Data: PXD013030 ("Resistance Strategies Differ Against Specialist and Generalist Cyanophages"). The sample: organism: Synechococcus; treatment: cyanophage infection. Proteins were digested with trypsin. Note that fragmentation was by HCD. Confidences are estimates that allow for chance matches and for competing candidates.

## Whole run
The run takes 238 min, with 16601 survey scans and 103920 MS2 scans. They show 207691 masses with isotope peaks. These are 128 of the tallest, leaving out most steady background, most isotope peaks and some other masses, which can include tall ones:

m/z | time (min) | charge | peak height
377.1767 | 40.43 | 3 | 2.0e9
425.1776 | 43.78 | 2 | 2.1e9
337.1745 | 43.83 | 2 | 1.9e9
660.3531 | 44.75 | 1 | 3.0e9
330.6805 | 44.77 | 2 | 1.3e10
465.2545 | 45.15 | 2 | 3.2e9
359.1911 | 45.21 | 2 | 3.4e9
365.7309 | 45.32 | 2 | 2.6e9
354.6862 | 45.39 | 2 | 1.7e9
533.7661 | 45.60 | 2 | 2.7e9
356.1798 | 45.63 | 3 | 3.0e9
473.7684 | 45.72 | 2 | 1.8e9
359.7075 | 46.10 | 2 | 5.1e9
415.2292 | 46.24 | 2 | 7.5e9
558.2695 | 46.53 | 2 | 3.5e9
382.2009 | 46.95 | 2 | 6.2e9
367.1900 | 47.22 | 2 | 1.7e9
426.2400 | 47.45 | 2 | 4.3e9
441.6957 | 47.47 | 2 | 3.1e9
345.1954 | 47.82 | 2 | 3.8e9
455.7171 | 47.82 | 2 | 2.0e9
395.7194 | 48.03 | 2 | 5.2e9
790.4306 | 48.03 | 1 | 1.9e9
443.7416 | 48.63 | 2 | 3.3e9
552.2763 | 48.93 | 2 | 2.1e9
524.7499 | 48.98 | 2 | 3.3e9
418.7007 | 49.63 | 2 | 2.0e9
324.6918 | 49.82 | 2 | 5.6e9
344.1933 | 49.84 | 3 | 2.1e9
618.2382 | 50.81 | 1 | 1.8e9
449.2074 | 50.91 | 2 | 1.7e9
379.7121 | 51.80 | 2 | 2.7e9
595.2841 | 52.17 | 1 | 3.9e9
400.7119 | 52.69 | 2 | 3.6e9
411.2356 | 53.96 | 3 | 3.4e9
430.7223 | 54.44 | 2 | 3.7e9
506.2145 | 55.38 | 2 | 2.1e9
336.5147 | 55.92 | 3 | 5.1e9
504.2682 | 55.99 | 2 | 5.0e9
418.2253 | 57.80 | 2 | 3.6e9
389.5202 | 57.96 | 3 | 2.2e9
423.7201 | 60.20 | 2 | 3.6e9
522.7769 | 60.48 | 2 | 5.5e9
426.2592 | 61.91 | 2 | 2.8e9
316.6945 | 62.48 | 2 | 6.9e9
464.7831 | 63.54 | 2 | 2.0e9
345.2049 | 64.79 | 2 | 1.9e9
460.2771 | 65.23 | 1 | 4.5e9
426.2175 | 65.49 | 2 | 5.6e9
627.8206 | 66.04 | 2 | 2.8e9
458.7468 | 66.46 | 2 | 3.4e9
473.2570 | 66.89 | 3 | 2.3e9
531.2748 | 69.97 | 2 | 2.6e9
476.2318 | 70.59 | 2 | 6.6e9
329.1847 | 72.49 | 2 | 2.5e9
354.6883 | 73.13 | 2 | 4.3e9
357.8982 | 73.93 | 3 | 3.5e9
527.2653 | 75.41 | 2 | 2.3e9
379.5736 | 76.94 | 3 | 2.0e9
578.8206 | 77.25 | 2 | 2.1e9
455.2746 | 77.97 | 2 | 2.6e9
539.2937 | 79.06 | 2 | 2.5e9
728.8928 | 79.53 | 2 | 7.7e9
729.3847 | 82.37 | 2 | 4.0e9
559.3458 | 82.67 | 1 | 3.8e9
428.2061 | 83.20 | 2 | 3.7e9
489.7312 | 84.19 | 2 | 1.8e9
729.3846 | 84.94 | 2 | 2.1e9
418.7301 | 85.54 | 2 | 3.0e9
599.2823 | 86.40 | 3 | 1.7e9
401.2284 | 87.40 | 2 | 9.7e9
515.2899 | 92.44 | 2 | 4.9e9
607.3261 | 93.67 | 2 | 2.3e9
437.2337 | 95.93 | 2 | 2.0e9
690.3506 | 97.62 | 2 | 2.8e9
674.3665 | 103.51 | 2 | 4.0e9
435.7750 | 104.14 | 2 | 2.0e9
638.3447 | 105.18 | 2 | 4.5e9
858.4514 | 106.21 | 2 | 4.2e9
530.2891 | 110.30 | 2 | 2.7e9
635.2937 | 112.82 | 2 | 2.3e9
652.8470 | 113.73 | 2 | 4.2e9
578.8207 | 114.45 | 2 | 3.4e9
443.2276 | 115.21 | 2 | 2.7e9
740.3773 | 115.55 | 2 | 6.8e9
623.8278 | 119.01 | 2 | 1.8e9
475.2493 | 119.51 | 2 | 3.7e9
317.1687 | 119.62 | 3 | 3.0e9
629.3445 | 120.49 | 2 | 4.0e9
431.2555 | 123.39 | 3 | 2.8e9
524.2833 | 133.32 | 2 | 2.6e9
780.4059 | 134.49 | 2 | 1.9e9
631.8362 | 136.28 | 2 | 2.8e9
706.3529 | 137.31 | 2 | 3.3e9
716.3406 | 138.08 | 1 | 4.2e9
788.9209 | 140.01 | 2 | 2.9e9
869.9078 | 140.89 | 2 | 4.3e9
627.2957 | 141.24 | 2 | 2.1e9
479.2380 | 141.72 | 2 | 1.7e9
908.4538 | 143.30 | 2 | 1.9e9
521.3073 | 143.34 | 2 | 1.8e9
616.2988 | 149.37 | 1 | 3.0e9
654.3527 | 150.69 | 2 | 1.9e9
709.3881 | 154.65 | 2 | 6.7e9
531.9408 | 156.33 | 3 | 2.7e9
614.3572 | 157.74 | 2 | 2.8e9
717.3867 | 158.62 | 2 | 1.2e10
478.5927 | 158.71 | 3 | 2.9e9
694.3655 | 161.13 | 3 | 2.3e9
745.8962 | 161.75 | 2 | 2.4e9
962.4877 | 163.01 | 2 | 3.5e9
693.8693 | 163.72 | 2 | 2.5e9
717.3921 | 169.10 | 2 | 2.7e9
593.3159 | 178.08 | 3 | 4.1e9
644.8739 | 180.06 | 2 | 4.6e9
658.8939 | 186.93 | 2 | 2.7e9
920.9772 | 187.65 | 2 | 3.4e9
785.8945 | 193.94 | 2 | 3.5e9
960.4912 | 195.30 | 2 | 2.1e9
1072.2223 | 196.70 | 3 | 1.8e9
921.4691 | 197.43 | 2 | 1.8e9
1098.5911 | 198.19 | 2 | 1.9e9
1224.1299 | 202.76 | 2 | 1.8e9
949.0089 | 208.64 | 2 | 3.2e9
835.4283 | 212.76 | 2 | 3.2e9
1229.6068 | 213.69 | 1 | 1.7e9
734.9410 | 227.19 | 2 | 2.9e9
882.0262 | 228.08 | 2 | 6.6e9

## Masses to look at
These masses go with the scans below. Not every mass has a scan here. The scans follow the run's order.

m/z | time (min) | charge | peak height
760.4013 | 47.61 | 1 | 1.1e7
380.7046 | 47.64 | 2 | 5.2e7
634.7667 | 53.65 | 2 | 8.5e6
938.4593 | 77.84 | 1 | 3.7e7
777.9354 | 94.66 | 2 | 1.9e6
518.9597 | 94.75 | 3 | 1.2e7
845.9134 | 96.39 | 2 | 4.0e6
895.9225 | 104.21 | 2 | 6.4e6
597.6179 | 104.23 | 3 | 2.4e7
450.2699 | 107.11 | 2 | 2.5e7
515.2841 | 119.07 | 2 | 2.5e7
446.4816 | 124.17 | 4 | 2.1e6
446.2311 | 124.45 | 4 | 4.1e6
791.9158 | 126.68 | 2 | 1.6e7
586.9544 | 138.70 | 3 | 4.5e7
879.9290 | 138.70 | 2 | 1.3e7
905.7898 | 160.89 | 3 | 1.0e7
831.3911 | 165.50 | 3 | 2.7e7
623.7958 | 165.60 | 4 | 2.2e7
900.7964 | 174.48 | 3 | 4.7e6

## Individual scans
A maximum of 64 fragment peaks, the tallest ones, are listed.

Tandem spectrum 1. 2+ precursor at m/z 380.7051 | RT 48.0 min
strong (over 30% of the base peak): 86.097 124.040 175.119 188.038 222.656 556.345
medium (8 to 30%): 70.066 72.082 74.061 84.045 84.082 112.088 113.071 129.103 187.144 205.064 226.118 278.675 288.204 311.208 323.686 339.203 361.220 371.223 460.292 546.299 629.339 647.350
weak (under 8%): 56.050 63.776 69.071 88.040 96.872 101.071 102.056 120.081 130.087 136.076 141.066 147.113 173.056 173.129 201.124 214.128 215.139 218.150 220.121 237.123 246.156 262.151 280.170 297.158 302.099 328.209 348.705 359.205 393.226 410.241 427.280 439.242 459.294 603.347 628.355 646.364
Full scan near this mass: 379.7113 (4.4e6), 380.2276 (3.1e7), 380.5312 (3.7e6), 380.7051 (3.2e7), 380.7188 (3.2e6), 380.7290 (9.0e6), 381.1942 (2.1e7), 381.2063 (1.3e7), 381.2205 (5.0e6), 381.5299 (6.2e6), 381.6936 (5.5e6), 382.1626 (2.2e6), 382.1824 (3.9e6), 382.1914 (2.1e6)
Match: GM(ox)PGAIAK 95%
Fragment assignments: immonium P 70.066; immonium K-NH3 84.082; immonium L/I 86.097; y(1)-H2O 129.103; y(1)-NH3 130.087; b(2)-CH4SO 141.066; y(1) 147.113; y(2)-NH3 201.124; b(2) 205.064; y(2) 218.150; int(PGA) 226.118; y(6)++ 278.675; int(PGAI) 339.203; precursor-CH4SO++ 348.705; int(PGAIA) 410.241; y(5) 459.294; y(6) 556.345

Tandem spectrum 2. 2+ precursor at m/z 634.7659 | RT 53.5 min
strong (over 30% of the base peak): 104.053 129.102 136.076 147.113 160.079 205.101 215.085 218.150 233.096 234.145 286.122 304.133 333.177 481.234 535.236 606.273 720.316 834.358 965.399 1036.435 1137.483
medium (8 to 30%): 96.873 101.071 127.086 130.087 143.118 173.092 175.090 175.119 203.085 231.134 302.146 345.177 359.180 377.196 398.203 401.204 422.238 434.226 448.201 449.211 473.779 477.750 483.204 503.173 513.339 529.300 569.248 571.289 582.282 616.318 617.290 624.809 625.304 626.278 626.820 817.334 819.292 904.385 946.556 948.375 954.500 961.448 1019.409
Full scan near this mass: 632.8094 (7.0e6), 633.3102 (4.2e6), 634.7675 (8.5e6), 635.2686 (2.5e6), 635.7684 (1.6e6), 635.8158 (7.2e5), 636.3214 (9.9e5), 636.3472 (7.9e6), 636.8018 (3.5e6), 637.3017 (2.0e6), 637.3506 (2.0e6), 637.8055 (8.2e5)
Match: MTAMNNASDN(deam)AK 99%
Fragment assignments: immonium M 104.053; y(1)-H2O 129.102; y(1)-NH3 130.087; y(1) 147.113; int(TA) 173.092; int(AM-CO) 175.090; int(AM) 203.085; a(2) 205.101; b(2)-H2O 215.085; y(2) 218.150; b(2) 233.096; b(3)-H2O 286.122; b(3) 304.133; y(3) 333.177; y(4) 448.201; y(9)++ 483.204; y(5) 535.236; y(11)++ 569.248; y(6) 606.273; y(7) 720.316; y(8)-NH3 817.334; y(8) 834.358; y(9)-NH3 948.375; y(9) 965.399; y(10)-NH3 1019.409; y(10) 1036.435; y(11) 1137.483

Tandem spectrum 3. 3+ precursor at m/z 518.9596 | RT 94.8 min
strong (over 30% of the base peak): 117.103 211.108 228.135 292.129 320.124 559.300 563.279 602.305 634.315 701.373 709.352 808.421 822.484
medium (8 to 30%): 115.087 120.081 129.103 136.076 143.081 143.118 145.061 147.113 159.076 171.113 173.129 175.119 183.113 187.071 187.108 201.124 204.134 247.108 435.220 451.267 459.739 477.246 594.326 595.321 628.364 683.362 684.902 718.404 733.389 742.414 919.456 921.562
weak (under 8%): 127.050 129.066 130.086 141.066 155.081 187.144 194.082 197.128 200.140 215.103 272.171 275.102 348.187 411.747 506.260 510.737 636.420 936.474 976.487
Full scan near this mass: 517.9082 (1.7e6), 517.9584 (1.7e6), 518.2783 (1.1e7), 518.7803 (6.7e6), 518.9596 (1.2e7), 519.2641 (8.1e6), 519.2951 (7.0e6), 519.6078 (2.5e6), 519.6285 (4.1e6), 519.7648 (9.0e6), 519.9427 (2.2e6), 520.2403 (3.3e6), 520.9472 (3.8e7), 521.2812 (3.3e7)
Match: ADIGRPVLVAGASGSGK 99%
Fragment assignments: y(1)-H2O 129.103; y(1)-NH3 130.086; y(1) 147.113; a(2) 159.076; b(2) 187.071; y(2)-NH3 187.108; y(2) 204.134; int(VAG) 228.135; y(4) 348.187; b(8)++ 411.747; y(5) 435.220; y(6) 506.260; y(7) 563.279; y(14)++ 628.364; y(8) 634.315; y(15)++ 684.902; y(9) 733.389; y(16)++ 742.414; b(8) 822.484

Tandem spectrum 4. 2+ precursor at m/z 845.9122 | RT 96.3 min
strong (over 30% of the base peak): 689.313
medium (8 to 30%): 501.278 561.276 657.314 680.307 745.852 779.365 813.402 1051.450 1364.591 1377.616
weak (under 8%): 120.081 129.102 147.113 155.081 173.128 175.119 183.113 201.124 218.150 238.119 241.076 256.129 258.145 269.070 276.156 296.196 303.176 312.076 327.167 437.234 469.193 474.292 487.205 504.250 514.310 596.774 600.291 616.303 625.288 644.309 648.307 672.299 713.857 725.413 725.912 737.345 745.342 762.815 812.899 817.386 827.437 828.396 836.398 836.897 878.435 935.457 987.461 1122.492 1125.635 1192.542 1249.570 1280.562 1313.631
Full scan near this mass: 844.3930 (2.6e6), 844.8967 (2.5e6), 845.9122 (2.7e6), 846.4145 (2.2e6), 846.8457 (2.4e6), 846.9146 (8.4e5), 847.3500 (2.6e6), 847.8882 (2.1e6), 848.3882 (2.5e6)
Match: LSLPGTASM(ox)QQGSNQR 99%
Fragment assignments: int(PG) 155.081; a(2) 173.128; y(1) 175.119; b(2)-H2O 183.113; b(2) 201.124; int(PGT-H2O) 238.119; int(PGT) 256.129; b(3)-H2O 296.196; y(2) 303.176; int(PGTA) 327.167; y(4) 504.250; y(5) 561.276; y(13)-CH4SO++ 657.314; y(6)-NH3 672.299; y(13)-H2O++ 680.307; y(13)++ 689.313; y(14)-CH4SO++ 713.857; y(14)-NH3++ 737.345; y(14)++ 745.852; y(7) 817.386; precursor-H2O++ 836.897; y(9)-CH4SO 987.461; y(9) 1051.450; y(10) 1122.492; y(12) 1280.562; y(13) 1377.616

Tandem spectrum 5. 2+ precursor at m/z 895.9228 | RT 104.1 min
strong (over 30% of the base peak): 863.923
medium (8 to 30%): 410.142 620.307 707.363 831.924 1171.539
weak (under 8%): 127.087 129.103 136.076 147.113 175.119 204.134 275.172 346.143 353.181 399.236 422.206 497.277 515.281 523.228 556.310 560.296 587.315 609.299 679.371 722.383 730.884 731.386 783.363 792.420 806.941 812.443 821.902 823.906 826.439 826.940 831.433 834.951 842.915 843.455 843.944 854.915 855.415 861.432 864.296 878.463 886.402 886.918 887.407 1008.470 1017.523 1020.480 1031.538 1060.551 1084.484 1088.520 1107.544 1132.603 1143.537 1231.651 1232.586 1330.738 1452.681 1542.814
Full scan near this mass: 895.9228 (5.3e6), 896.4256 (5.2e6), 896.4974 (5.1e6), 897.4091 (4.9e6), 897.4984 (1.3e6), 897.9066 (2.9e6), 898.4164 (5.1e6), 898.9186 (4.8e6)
Match: RFQQFPGM(ox)YPTM(ox)AGK 99%
Fragment assignments: y(1)-H2O 129.103; immonium Y 136.076; y(1) 147.113; y(2) 204.134; y(3) 275.172; int(PTM(ox)) 346.143; y(4) 422.206; y(6)-CH4SO 556.310; b(4) 560.296; y(6) 620.307; a(5) 679.371; b(5) 707.363; y(7) 783.363; b(7) 861.432; precursor-CH4SO++ 863.923; precursor-H2O++ 886.918; precursor-NH3++ 887.407; b(8) 1008.470; y(10)-CH4SO 1020.480; y(10) 1084.484; b(9)-CH4SO 1107.544; a(9) 1143.537; b(9) 1171.539; b(12)-CH4SO 1452.681

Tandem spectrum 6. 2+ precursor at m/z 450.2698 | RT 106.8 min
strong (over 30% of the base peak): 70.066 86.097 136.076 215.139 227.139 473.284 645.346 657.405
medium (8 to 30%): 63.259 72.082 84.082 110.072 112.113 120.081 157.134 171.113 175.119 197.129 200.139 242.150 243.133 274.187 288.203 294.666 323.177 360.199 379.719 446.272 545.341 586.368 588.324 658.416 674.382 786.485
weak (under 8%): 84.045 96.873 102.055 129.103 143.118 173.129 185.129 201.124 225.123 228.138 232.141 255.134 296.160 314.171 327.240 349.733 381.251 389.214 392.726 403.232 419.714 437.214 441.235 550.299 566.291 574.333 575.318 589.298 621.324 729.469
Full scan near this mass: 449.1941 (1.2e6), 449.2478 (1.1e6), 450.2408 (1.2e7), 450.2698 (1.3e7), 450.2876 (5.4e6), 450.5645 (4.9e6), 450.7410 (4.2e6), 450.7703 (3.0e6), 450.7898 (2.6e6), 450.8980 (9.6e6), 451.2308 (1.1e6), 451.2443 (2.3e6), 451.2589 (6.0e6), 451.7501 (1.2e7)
Match: ELAIIQGR 99%
Fragment assignments: immonium E-H2O 84.045; immonium L/I 86.097; a(1) 102.055; y(1) 175.119; a(2) 215.139; b(2)-H2O 225.123; y(2) 232.141; b(2) 243.133; b(3)-H2O 296.160; b(3) 314.171; y(3) 360.199; y(4) 473.284; y(5) 586.368; y(6) 657.405
Apparently also in the isolation window: LGALVTVAR (2+, m/z 450.29): b(2) 171.113; b(3) 242.150; y(4) 446.272; y(5) 545.341; y(8) 786.485

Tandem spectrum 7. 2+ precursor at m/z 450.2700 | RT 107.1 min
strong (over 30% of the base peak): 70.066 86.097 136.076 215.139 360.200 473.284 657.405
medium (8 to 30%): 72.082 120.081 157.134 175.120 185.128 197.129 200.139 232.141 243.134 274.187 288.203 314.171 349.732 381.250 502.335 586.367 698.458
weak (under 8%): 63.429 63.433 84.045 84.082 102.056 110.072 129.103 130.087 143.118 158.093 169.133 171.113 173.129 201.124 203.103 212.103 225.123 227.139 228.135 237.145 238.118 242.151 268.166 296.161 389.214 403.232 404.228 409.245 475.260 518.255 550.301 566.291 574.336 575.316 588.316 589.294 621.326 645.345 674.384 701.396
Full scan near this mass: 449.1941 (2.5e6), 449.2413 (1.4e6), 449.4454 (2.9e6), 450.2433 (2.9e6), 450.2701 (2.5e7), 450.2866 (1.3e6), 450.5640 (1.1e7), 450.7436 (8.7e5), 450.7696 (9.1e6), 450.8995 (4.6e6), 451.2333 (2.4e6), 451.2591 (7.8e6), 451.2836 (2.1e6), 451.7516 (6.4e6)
The same precursor as scan 6 and at about the same time. The peaks in common include that scan's b(2), b(3), y(1), y(2), y(3), y(4), y(5) and y(6).
Match: ELAIIQGR 99%
Fragment assignments: immonium E-H2O 84.045; immonium L/I 86.097; a(1) 102.056; int(LA-CO) 157.134; y(1)-NH3 158.093; y(1) 175.120; int(LA) 185.128; a(2) 215.139; b(2)-H2O 225.123; y(2) 232.141; y(4)++ 237.145; int(IQ) 242.151; b(2) 243.134; b(3)-H2O 296.161; b(3) 314.171; y(3) 360.200; b(4)-H2O 409.245; y(4) 473.284; y(5) 586.367; y(6) 657.405
Apparently also in the isolation window: EHLGLPNAEDVR (3+, m/z 450.57): y(2) 274.187; y(3) 389.214; y(4) 518.255; b(5) 550.301; y(5) 589.294

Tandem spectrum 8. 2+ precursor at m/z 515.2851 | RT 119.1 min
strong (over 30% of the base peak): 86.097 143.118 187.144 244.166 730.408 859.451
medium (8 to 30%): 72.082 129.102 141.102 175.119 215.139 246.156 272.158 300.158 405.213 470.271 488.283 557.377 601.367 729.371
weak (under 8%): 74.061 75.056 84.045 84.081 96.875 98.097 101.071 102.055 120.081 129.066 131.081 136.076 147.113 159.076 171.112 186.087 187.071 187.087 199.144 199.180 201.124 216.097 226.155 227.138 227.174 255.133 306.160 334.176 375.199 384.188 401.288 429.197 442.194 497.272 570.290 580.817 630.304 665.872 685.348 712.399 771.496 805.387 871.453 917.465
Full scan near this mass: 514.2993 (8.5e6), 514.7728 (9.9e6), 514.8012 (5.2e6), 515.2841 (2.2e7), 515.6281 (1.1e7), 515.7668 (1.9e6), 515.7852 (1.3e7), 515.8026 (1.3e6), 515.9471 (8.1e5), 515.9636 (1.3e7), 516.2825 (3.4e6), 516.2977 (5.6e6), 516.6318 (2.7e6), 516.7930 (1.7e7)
Match: (cam)-IEELLEAR 90%
Fragment assignments: immonium E-H2O 84.045; immonium L/I 86.097; immonium E 102.055; a(1) 143.118; b(1) 171.112; y(1) 175.119; int(LL-CO) 199.180; int(LL) 227.174; y(2) 246.156; a(2) 272.158; b(2) 300.158; y(3) 375.199; b(3) 429.197; y(4)-H2O 470.271; y(4) 488.283; y(5) 601.367; y(6)-H2O 712.399; y(6) 730.408; y(7) 859.451

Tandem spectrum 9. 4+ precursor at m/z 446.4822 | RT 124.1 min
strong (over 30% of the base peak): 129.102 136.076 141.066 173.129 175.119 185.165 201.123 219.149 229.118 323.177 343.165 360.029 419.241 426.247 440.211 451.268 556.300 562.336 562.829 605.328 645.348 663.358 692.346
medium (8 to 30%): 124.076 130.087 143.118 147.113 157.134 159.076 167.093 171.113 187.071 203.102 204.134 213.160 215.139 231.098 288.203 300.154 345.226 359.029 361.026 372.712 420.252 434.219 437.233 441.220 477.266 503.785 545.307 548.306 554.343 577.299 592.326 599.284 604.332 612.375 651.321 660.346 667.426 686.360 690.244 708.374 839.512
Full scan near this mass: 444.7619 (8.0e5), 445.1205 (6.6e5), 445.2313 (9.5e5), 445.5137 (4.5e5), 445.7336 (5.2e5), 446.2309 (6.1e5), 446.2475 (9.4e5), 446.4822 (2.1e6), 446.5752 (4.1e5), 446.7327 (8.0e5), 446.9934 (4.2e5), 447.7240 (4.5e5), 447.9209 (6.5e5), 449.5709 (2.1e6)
Match: ADLVTEM(ox)TLVHHPFR with an M+1 precursor 90%
Fragment assignments: a(2) 159.076; y(1) 175.119; b(2) 187.071; b(3) 300.154; y(3) 419.241; y(8)++ 503.785; y(4) 556.300; y(9)++ 577.299; y(11)-CH4SO++ 660.346; y(11)++ 692.346

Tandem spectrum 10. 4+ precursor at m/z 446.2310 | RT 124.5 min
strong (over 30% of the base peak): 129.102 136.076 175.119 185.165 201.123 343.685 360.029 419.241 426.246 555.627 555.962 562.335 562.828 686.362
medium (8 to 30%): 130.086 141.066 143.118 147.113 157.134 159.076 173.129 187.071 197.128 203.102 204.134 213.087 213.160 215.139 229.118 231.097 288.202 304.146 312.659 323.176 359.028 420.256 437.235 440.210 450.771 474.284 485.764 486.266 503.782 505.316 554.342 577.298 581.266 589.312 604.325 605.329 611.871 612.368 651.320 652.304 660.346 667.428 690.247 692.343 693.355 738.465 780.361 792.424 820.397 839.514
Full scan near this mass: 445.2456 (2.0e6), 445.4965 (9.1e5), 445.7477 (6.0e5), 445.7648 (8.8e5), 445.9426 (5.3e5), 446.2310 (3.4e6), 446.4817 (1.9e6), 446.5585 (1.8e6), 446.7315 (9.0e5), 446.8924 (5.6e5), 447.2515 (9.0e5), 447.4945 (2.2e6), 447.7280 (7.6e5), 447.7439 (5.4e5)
Match: ADLVTEM(ox)TLVHHPFR 90%
Fragment assignments: a(2) 159.076; y(1) 175.119; b(2) 187.071; y(3) 419.241; y(8)++ 503.782; y(9)++ 577.298; y(11)-CH4SO++ 660.346; y(11)++ 692.343; y(5) 693.355; y(6) 792.424

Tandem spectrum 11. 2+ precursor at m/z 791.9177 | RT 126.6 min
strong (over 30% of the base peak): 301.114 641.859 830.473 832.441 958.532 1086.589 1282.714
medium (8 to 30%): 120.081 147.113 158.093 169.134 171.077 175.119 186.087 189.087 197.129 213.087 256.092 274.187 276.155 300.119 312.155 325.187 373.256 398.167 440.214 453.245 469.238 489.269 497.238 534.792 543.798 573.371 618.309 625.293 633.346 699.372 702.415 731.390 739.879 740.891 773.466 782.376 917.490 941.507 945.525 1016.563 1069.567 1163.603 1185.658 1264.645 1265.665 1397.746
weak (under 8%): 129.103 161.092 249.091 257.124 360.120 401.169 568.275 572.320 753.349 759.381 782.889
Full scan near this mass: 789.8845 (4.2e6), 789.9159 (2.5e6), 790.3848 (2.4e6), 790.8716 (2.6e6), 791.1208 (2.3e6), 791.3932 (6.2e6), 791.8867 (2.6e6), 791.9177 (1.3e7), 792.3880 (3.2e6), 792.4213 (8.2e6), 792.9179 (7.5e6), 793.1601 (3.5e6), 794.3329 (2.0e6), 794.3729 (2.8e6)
Match: (cam)-GADPVQQGAESIVVR 75%
Fragment assignments: a(2) 158.093; int(PV-CO) 169.134; y(1) 175.119; b(2) 186.087; int(PV) 197.129; int(DP) 213.087; int(QQ) 257.124; y(2) 274.187; b(3) 301.114; int(DPV) 312.155; int(PVQ) 325.187; y(3) 373.256; b(4) 398.167; int(DPVQ) 440.214; int(PVQQ) 453.245; a(5) 469.238; b(5) 497.238; y(10)-H2O++ 534.792; y(10)++ 543.798; y(5) 573.371; b(6) 625.293; y(12)-NH3++ 633.346; y(12)++ 641.859; y(13)++ 699.372; y(6) 702.415; b(7) 753.349; y(8) 830.473; y(9)-NH3 941.507; y(9) 958.532; y(10)-NH3 1069.567; y(10) 1086.589; y(11) 1185.658; y(12) 1282.714; y(13) 1397.746

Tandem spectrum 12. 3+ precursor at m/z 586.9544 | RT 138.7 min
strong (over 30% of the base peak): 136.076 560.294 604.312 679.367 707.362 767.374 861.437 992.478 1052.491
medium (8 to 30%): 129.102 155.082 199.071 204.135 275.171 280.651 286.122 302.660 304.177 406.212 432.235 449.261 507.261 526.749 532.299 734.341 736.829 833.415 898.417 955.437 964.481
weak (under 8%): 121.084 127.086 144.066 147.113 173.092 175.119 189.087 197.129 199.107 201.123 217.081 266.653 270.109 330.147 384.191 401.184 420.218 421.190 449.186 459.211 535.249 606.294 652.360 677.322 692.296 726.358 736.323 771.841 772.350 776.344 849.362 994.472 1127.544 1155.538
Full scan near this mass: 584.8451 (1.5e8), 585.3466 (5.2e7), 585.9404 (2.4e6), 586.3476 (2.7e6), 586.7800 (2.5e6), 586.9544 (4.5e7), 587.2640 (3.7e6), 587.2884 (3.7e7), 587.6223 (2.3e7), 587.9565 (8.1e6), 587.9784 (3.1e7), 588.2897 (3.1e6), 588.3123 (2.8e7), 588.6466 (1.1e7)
Against scan 5, the neutral mass is about 31.99 Da lighter. The peaks in common include scan 5's b(4), b(5), b(7), y(1), y(2) and y(3). Shifted by that mass: that scan's y(10) to 1052.491.
Match: RFQQFPGMYPTMAGK 99%
Fragment assignments: int(PG-CO) 127.086; y(1)-H2O 129.102; immonium Y 136.076; y(1) 147.113; int(PG) 155.082; int(PT) 199.107; y(2) 204.135; y(3) 275.171; b(4)++ 280.651; int(PGM) 286.122; y(6)++ 302.660; b(2) 304.177; int(PTM) 330.147; y(7)++ 384.191; int(PTMA) 401.184; y(4) 406.212; b(3) 432.235; int(PGMY) 449.186; y(5) 507.261; y(10)++ 526.749; a(4) 532.299; b(4) 560.294; y(6) 604.312; b(11)++ 677.322; a(5) 679.367; b(5) 707.362; y(7) 767.374; b(7) 861.437; y(8) 898.417; y(9) 955.437; a(8) 964.481; b(8) 992.478; y(10) 1052.491; a(9) 1127.544; b(9) 1155.538

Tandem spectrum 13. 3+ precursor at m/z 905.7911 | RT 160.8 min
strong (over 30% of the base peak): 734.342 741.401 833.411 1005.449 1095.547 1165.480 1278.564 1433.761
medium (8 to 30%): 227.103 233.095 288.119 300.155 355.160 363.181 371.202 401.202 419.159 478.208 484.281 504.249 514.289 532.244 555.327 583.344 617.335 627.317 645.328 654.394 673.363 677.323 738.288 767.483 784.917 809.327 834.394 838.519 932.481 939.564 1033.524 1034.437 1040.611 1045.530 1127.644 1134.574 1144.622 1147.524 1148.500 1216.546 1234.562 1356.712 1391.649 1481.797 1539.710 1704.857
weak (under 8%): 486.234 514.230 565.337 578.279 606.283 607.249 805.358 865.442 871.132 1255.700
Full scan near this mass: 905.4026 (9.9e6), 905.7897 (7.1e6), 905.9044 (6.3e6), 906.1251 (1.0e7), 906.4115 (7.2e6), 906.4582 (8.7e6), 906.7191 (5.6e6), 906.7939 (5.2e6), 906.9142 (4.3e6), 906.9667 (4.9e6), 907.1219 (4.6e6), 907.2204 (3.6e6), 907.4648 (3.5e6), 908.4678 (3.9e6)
Match: IGLSM(ox)DASDQLSPEQSTTALVALHSK 99%
Fragment assignments: int(PEQ) 355.160; y(3) 371.202; y(4) 484.281; y(5) 555.327; y(6) 654.394; y(14)++ 741.401; y(7) 767.483; y(15)++ 784.917; y(8) 838.519; y(9) 939.564; y(20)-NH3++ 1033.524; b(10) 1034.437; y(10) 1040.611; y(11) 1127.644; b(11) 1147.524; b(12)-H2O 1216.546; b(12) 1234.562; y(12) 1255.700; y(14) 1481.797

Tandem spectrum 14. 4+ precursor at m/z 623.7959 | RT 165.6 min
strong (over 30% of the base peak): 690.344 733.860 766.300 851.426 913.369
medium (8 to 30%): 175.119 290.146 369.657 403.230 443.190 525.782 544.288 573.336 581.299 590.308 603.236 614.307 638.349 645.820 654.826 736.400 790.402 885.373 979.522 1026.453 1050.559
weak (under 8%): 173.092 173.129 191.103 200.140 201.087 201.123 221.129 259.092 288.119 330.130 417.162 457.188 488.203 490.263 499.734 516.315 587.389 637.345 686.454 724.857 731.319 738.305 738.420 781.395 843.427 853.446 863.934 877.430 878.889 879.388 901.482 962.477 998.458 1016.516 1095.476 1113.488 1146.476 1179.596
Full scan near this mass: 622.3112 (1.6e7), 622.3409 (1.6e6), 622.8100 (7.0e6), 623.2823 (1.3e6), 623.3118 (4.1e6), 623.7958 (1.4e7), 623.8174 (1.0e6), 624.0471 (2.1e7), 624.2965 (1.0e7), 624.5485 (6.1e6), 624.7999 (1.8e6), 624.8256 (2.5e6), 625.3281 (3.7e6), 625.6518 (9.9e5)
Match: DTDRDYFLSAEEAKDYGLIDR 99%
Fragment assignments: int(AE-CO) 173.092; int(LS-CO) 173.129; y(1) 175.119; int(AK) 200.140; int(AE) 201.087; int(LS) 201.123; int(EE) 259.092; int(SAE) 288.119; y(2) 290.146; int(AEE) 330.130; y(3) 403.230; int(SAEE) 417.162; b(7)++ 457.188; y(8)++ 490.263; y(4) 516.315; y(9)++ 525.782; y(5) 573.336; y(10)-H2O++ 581.299; y(10)++ 590.308; b(5) 603.236; y(11)-H2O++ 645.820; y(11)++ 654.826; y(12)++ 690.344; y(13)-H2O++ 724.857; y(13)++ 733.860; y(6) 736.400; a(6) 738.305; b(6) 766.300; y(14)-H2O++ 781.395; y(14)++ 790.402; y(7) 851.426; y(15)++ 863.934; b(15)++ 878.889; b(15)++ iso1 879.388; a(7) 885.373; b(7) 913.369; y(8) 979.522; a(8) 998.458; b(8) 1026.453; y(9) 1050.559; b(9)-H2O 1095.476; b(9) 1113.488; y(10) 1179.596

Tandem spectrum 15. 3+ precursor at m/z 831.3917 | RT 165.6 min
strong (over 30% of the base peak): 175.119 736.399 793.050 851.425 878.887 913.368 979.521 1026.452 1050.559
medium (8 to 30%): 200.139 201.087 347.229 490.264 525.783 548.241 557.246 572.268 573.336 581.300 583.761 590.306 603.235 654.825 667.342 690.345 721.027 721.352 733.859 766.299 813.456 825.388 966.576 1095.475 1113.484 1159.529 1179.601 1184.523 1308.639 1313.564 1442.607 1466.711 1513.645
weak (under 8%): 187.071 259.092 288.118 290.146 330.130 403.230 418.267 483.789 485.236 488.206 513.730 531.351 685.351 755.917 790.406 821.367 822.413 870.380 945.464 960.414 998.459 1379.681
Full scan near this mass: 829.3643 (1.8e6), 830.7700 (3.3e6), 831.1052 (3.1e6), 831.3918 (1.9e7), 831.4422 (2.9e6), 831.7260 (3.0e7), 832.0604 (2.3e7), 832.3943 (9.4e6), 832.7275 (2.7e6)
Same neutral mass as scan 14, at another charge and at about the same time. Shared peaks include that scan's y(9), y(9)++, y(10), y(10)++, y(11)++, y(12)++, y(13)++ and y(14)++.
Match: DTDRDYFLSAEEAKDYGLIDR 99%
Fragment assignments: y(1) 175.119; int(AK) 200.139; int(AE) 201.087; int(EE) 259.092; int(SAE) 288.118; y(2) 290.146; int(AEE) 330.130; y(3) 403.230; b(4) 488.206; y(8)++ 490.264; b(8)++ 513.730; y(9)++ 525.783; b(9)-H2O++ 548.241; b(9)++ 557.246; y(5) 573.336; y(10)-H2O++ 581.300; b(10)-H2O++ 583.761; y(10)++ 590.306; b(5) 603.235; y(11)++ 654.825; y(12)++ 690.345; y(18)+++ 721.027; y(13)++ 733.859; y(6) 736.399; b(6) 766.299; y(14)++ 790.406; y(20)+++ 793.050; b(14)++ 821.367; precursor-H2O+++ 825.388; y(7) 851.425; b(15)-NH3++ 870.380; b(15)++ 878.887; b(7) 913.368; y(16)++ 945.464; b(16)++ 960.414; y(8) 979.521; a(8) 998.459; b(8) 1026.452; y(9) 1050.559; b(9)-H2O 1095.475; b(9) 1113.484; b(20)++ 1159.529; y(10) 1179.601; b(10) 1184.523; y(11) 1308.639; b(11) 1313.564; y(12) 1379.681; b(12) 1442.607; y(13) 1466.711; b(13) 1513.645

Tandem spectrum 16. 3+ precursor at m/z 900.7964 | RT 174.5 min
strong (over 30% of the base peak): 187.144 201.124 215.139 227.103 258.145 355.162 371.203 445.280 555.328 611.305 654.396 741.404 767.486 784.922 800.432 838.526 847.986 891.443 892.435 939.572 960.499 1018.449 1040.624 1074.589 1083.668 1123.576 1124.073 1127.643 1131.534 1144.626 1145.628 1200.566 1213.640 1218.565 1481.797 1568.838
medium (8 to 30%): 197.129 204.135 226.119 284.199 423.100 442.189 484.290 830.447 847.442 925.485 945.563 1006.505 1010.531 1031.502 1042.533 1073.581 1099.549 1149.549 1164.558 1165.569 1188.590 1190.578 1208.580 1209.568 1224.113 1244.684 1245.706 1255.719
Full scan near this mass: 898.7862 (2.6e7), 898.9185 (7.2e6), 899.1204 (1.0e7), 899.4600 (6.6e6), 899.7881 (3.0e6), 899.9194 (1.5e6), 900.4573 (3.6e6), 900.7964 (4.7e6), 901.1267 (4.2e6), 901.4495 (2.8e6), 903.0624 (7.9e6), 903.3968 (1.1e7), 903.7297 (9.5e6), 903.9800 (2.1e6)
Match: IGLSMDASDQLSPEQSTTALVALHSK with an M+1 precursor 99%
Fragment assignments: int(GLS) 258.145; b(3) 284.199; int(PEQ) 355.162; y(3) 371.203; y(4) 484.290; y(5) 555.328; y(6) 654.396; y(14)++ 741.404; y(7) 767.486; y(15)++ 784.922; y(8) 838.526; y(9) 939.572; y(19)++ 1006.505; b(10) 1018.449; y(10) 1040.624; y(21)++ 1099.549; y(11) 1127.643; b(11) 1131.534; a(12) 1190.578; b(12)-H2O 1200.566; y(23)++ 1208.580; b(12) 1218.565; y(12) 1255.719; y(14) 1481.797; y(15) 1568.838

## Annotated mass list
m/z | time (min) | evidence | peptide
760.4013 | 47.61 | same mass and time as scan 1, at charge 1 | GM(ox)PGAIAK
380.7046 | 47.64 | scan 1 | GM(ox)PGAIAK
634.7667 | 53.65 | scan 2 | MTAMNNASDN(deam)AK
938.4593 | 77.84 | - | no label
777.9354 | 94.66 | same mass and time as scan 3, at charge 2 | ADIGRPVLVAGASGSGK
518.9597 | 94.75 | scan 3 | ADIGRPVLVAGASGSGK
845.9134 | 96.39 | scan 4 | LSLPGTASM(ox)QQGSNQR
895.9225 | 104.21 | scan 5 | RFQQFPGM(ox)YPTM(ox)AGK
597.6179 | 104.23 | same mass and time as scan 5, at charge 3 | RFQQFPGM(ox)YPTM(ox)AGK
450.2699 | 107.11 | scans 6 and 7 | ELAIIQGR
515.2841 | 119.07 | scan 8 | (cam)-IEELLEAR
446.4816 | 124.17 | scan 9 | ADLVTEM(ox)TLVHHPFR with an M+1 precursor
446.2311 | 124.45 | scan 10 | ADLVTEM(ox)TLVHHPFR
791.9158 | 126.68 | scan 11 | (cam)-GADPVQQGAESIVVR (uncertain)
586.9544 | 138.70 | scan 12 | RFQQFPGMYPTMAGK
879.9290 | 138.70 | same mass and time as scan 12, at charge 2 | RFQQFPGMYPTMAGK
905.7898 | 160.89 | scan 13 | IGLSM(ox)DASDQLSPEQSTTALVALHSK
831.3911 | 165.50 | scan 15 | DTDRDYFLSAEEAKDYGLIDR
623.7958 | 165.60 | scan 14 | DTDRDYFLSAEEAKDYGLIDR
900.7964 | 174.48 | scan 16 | IGLSMDASDQLSPEQSTTALVALHSK with an M+1 precursor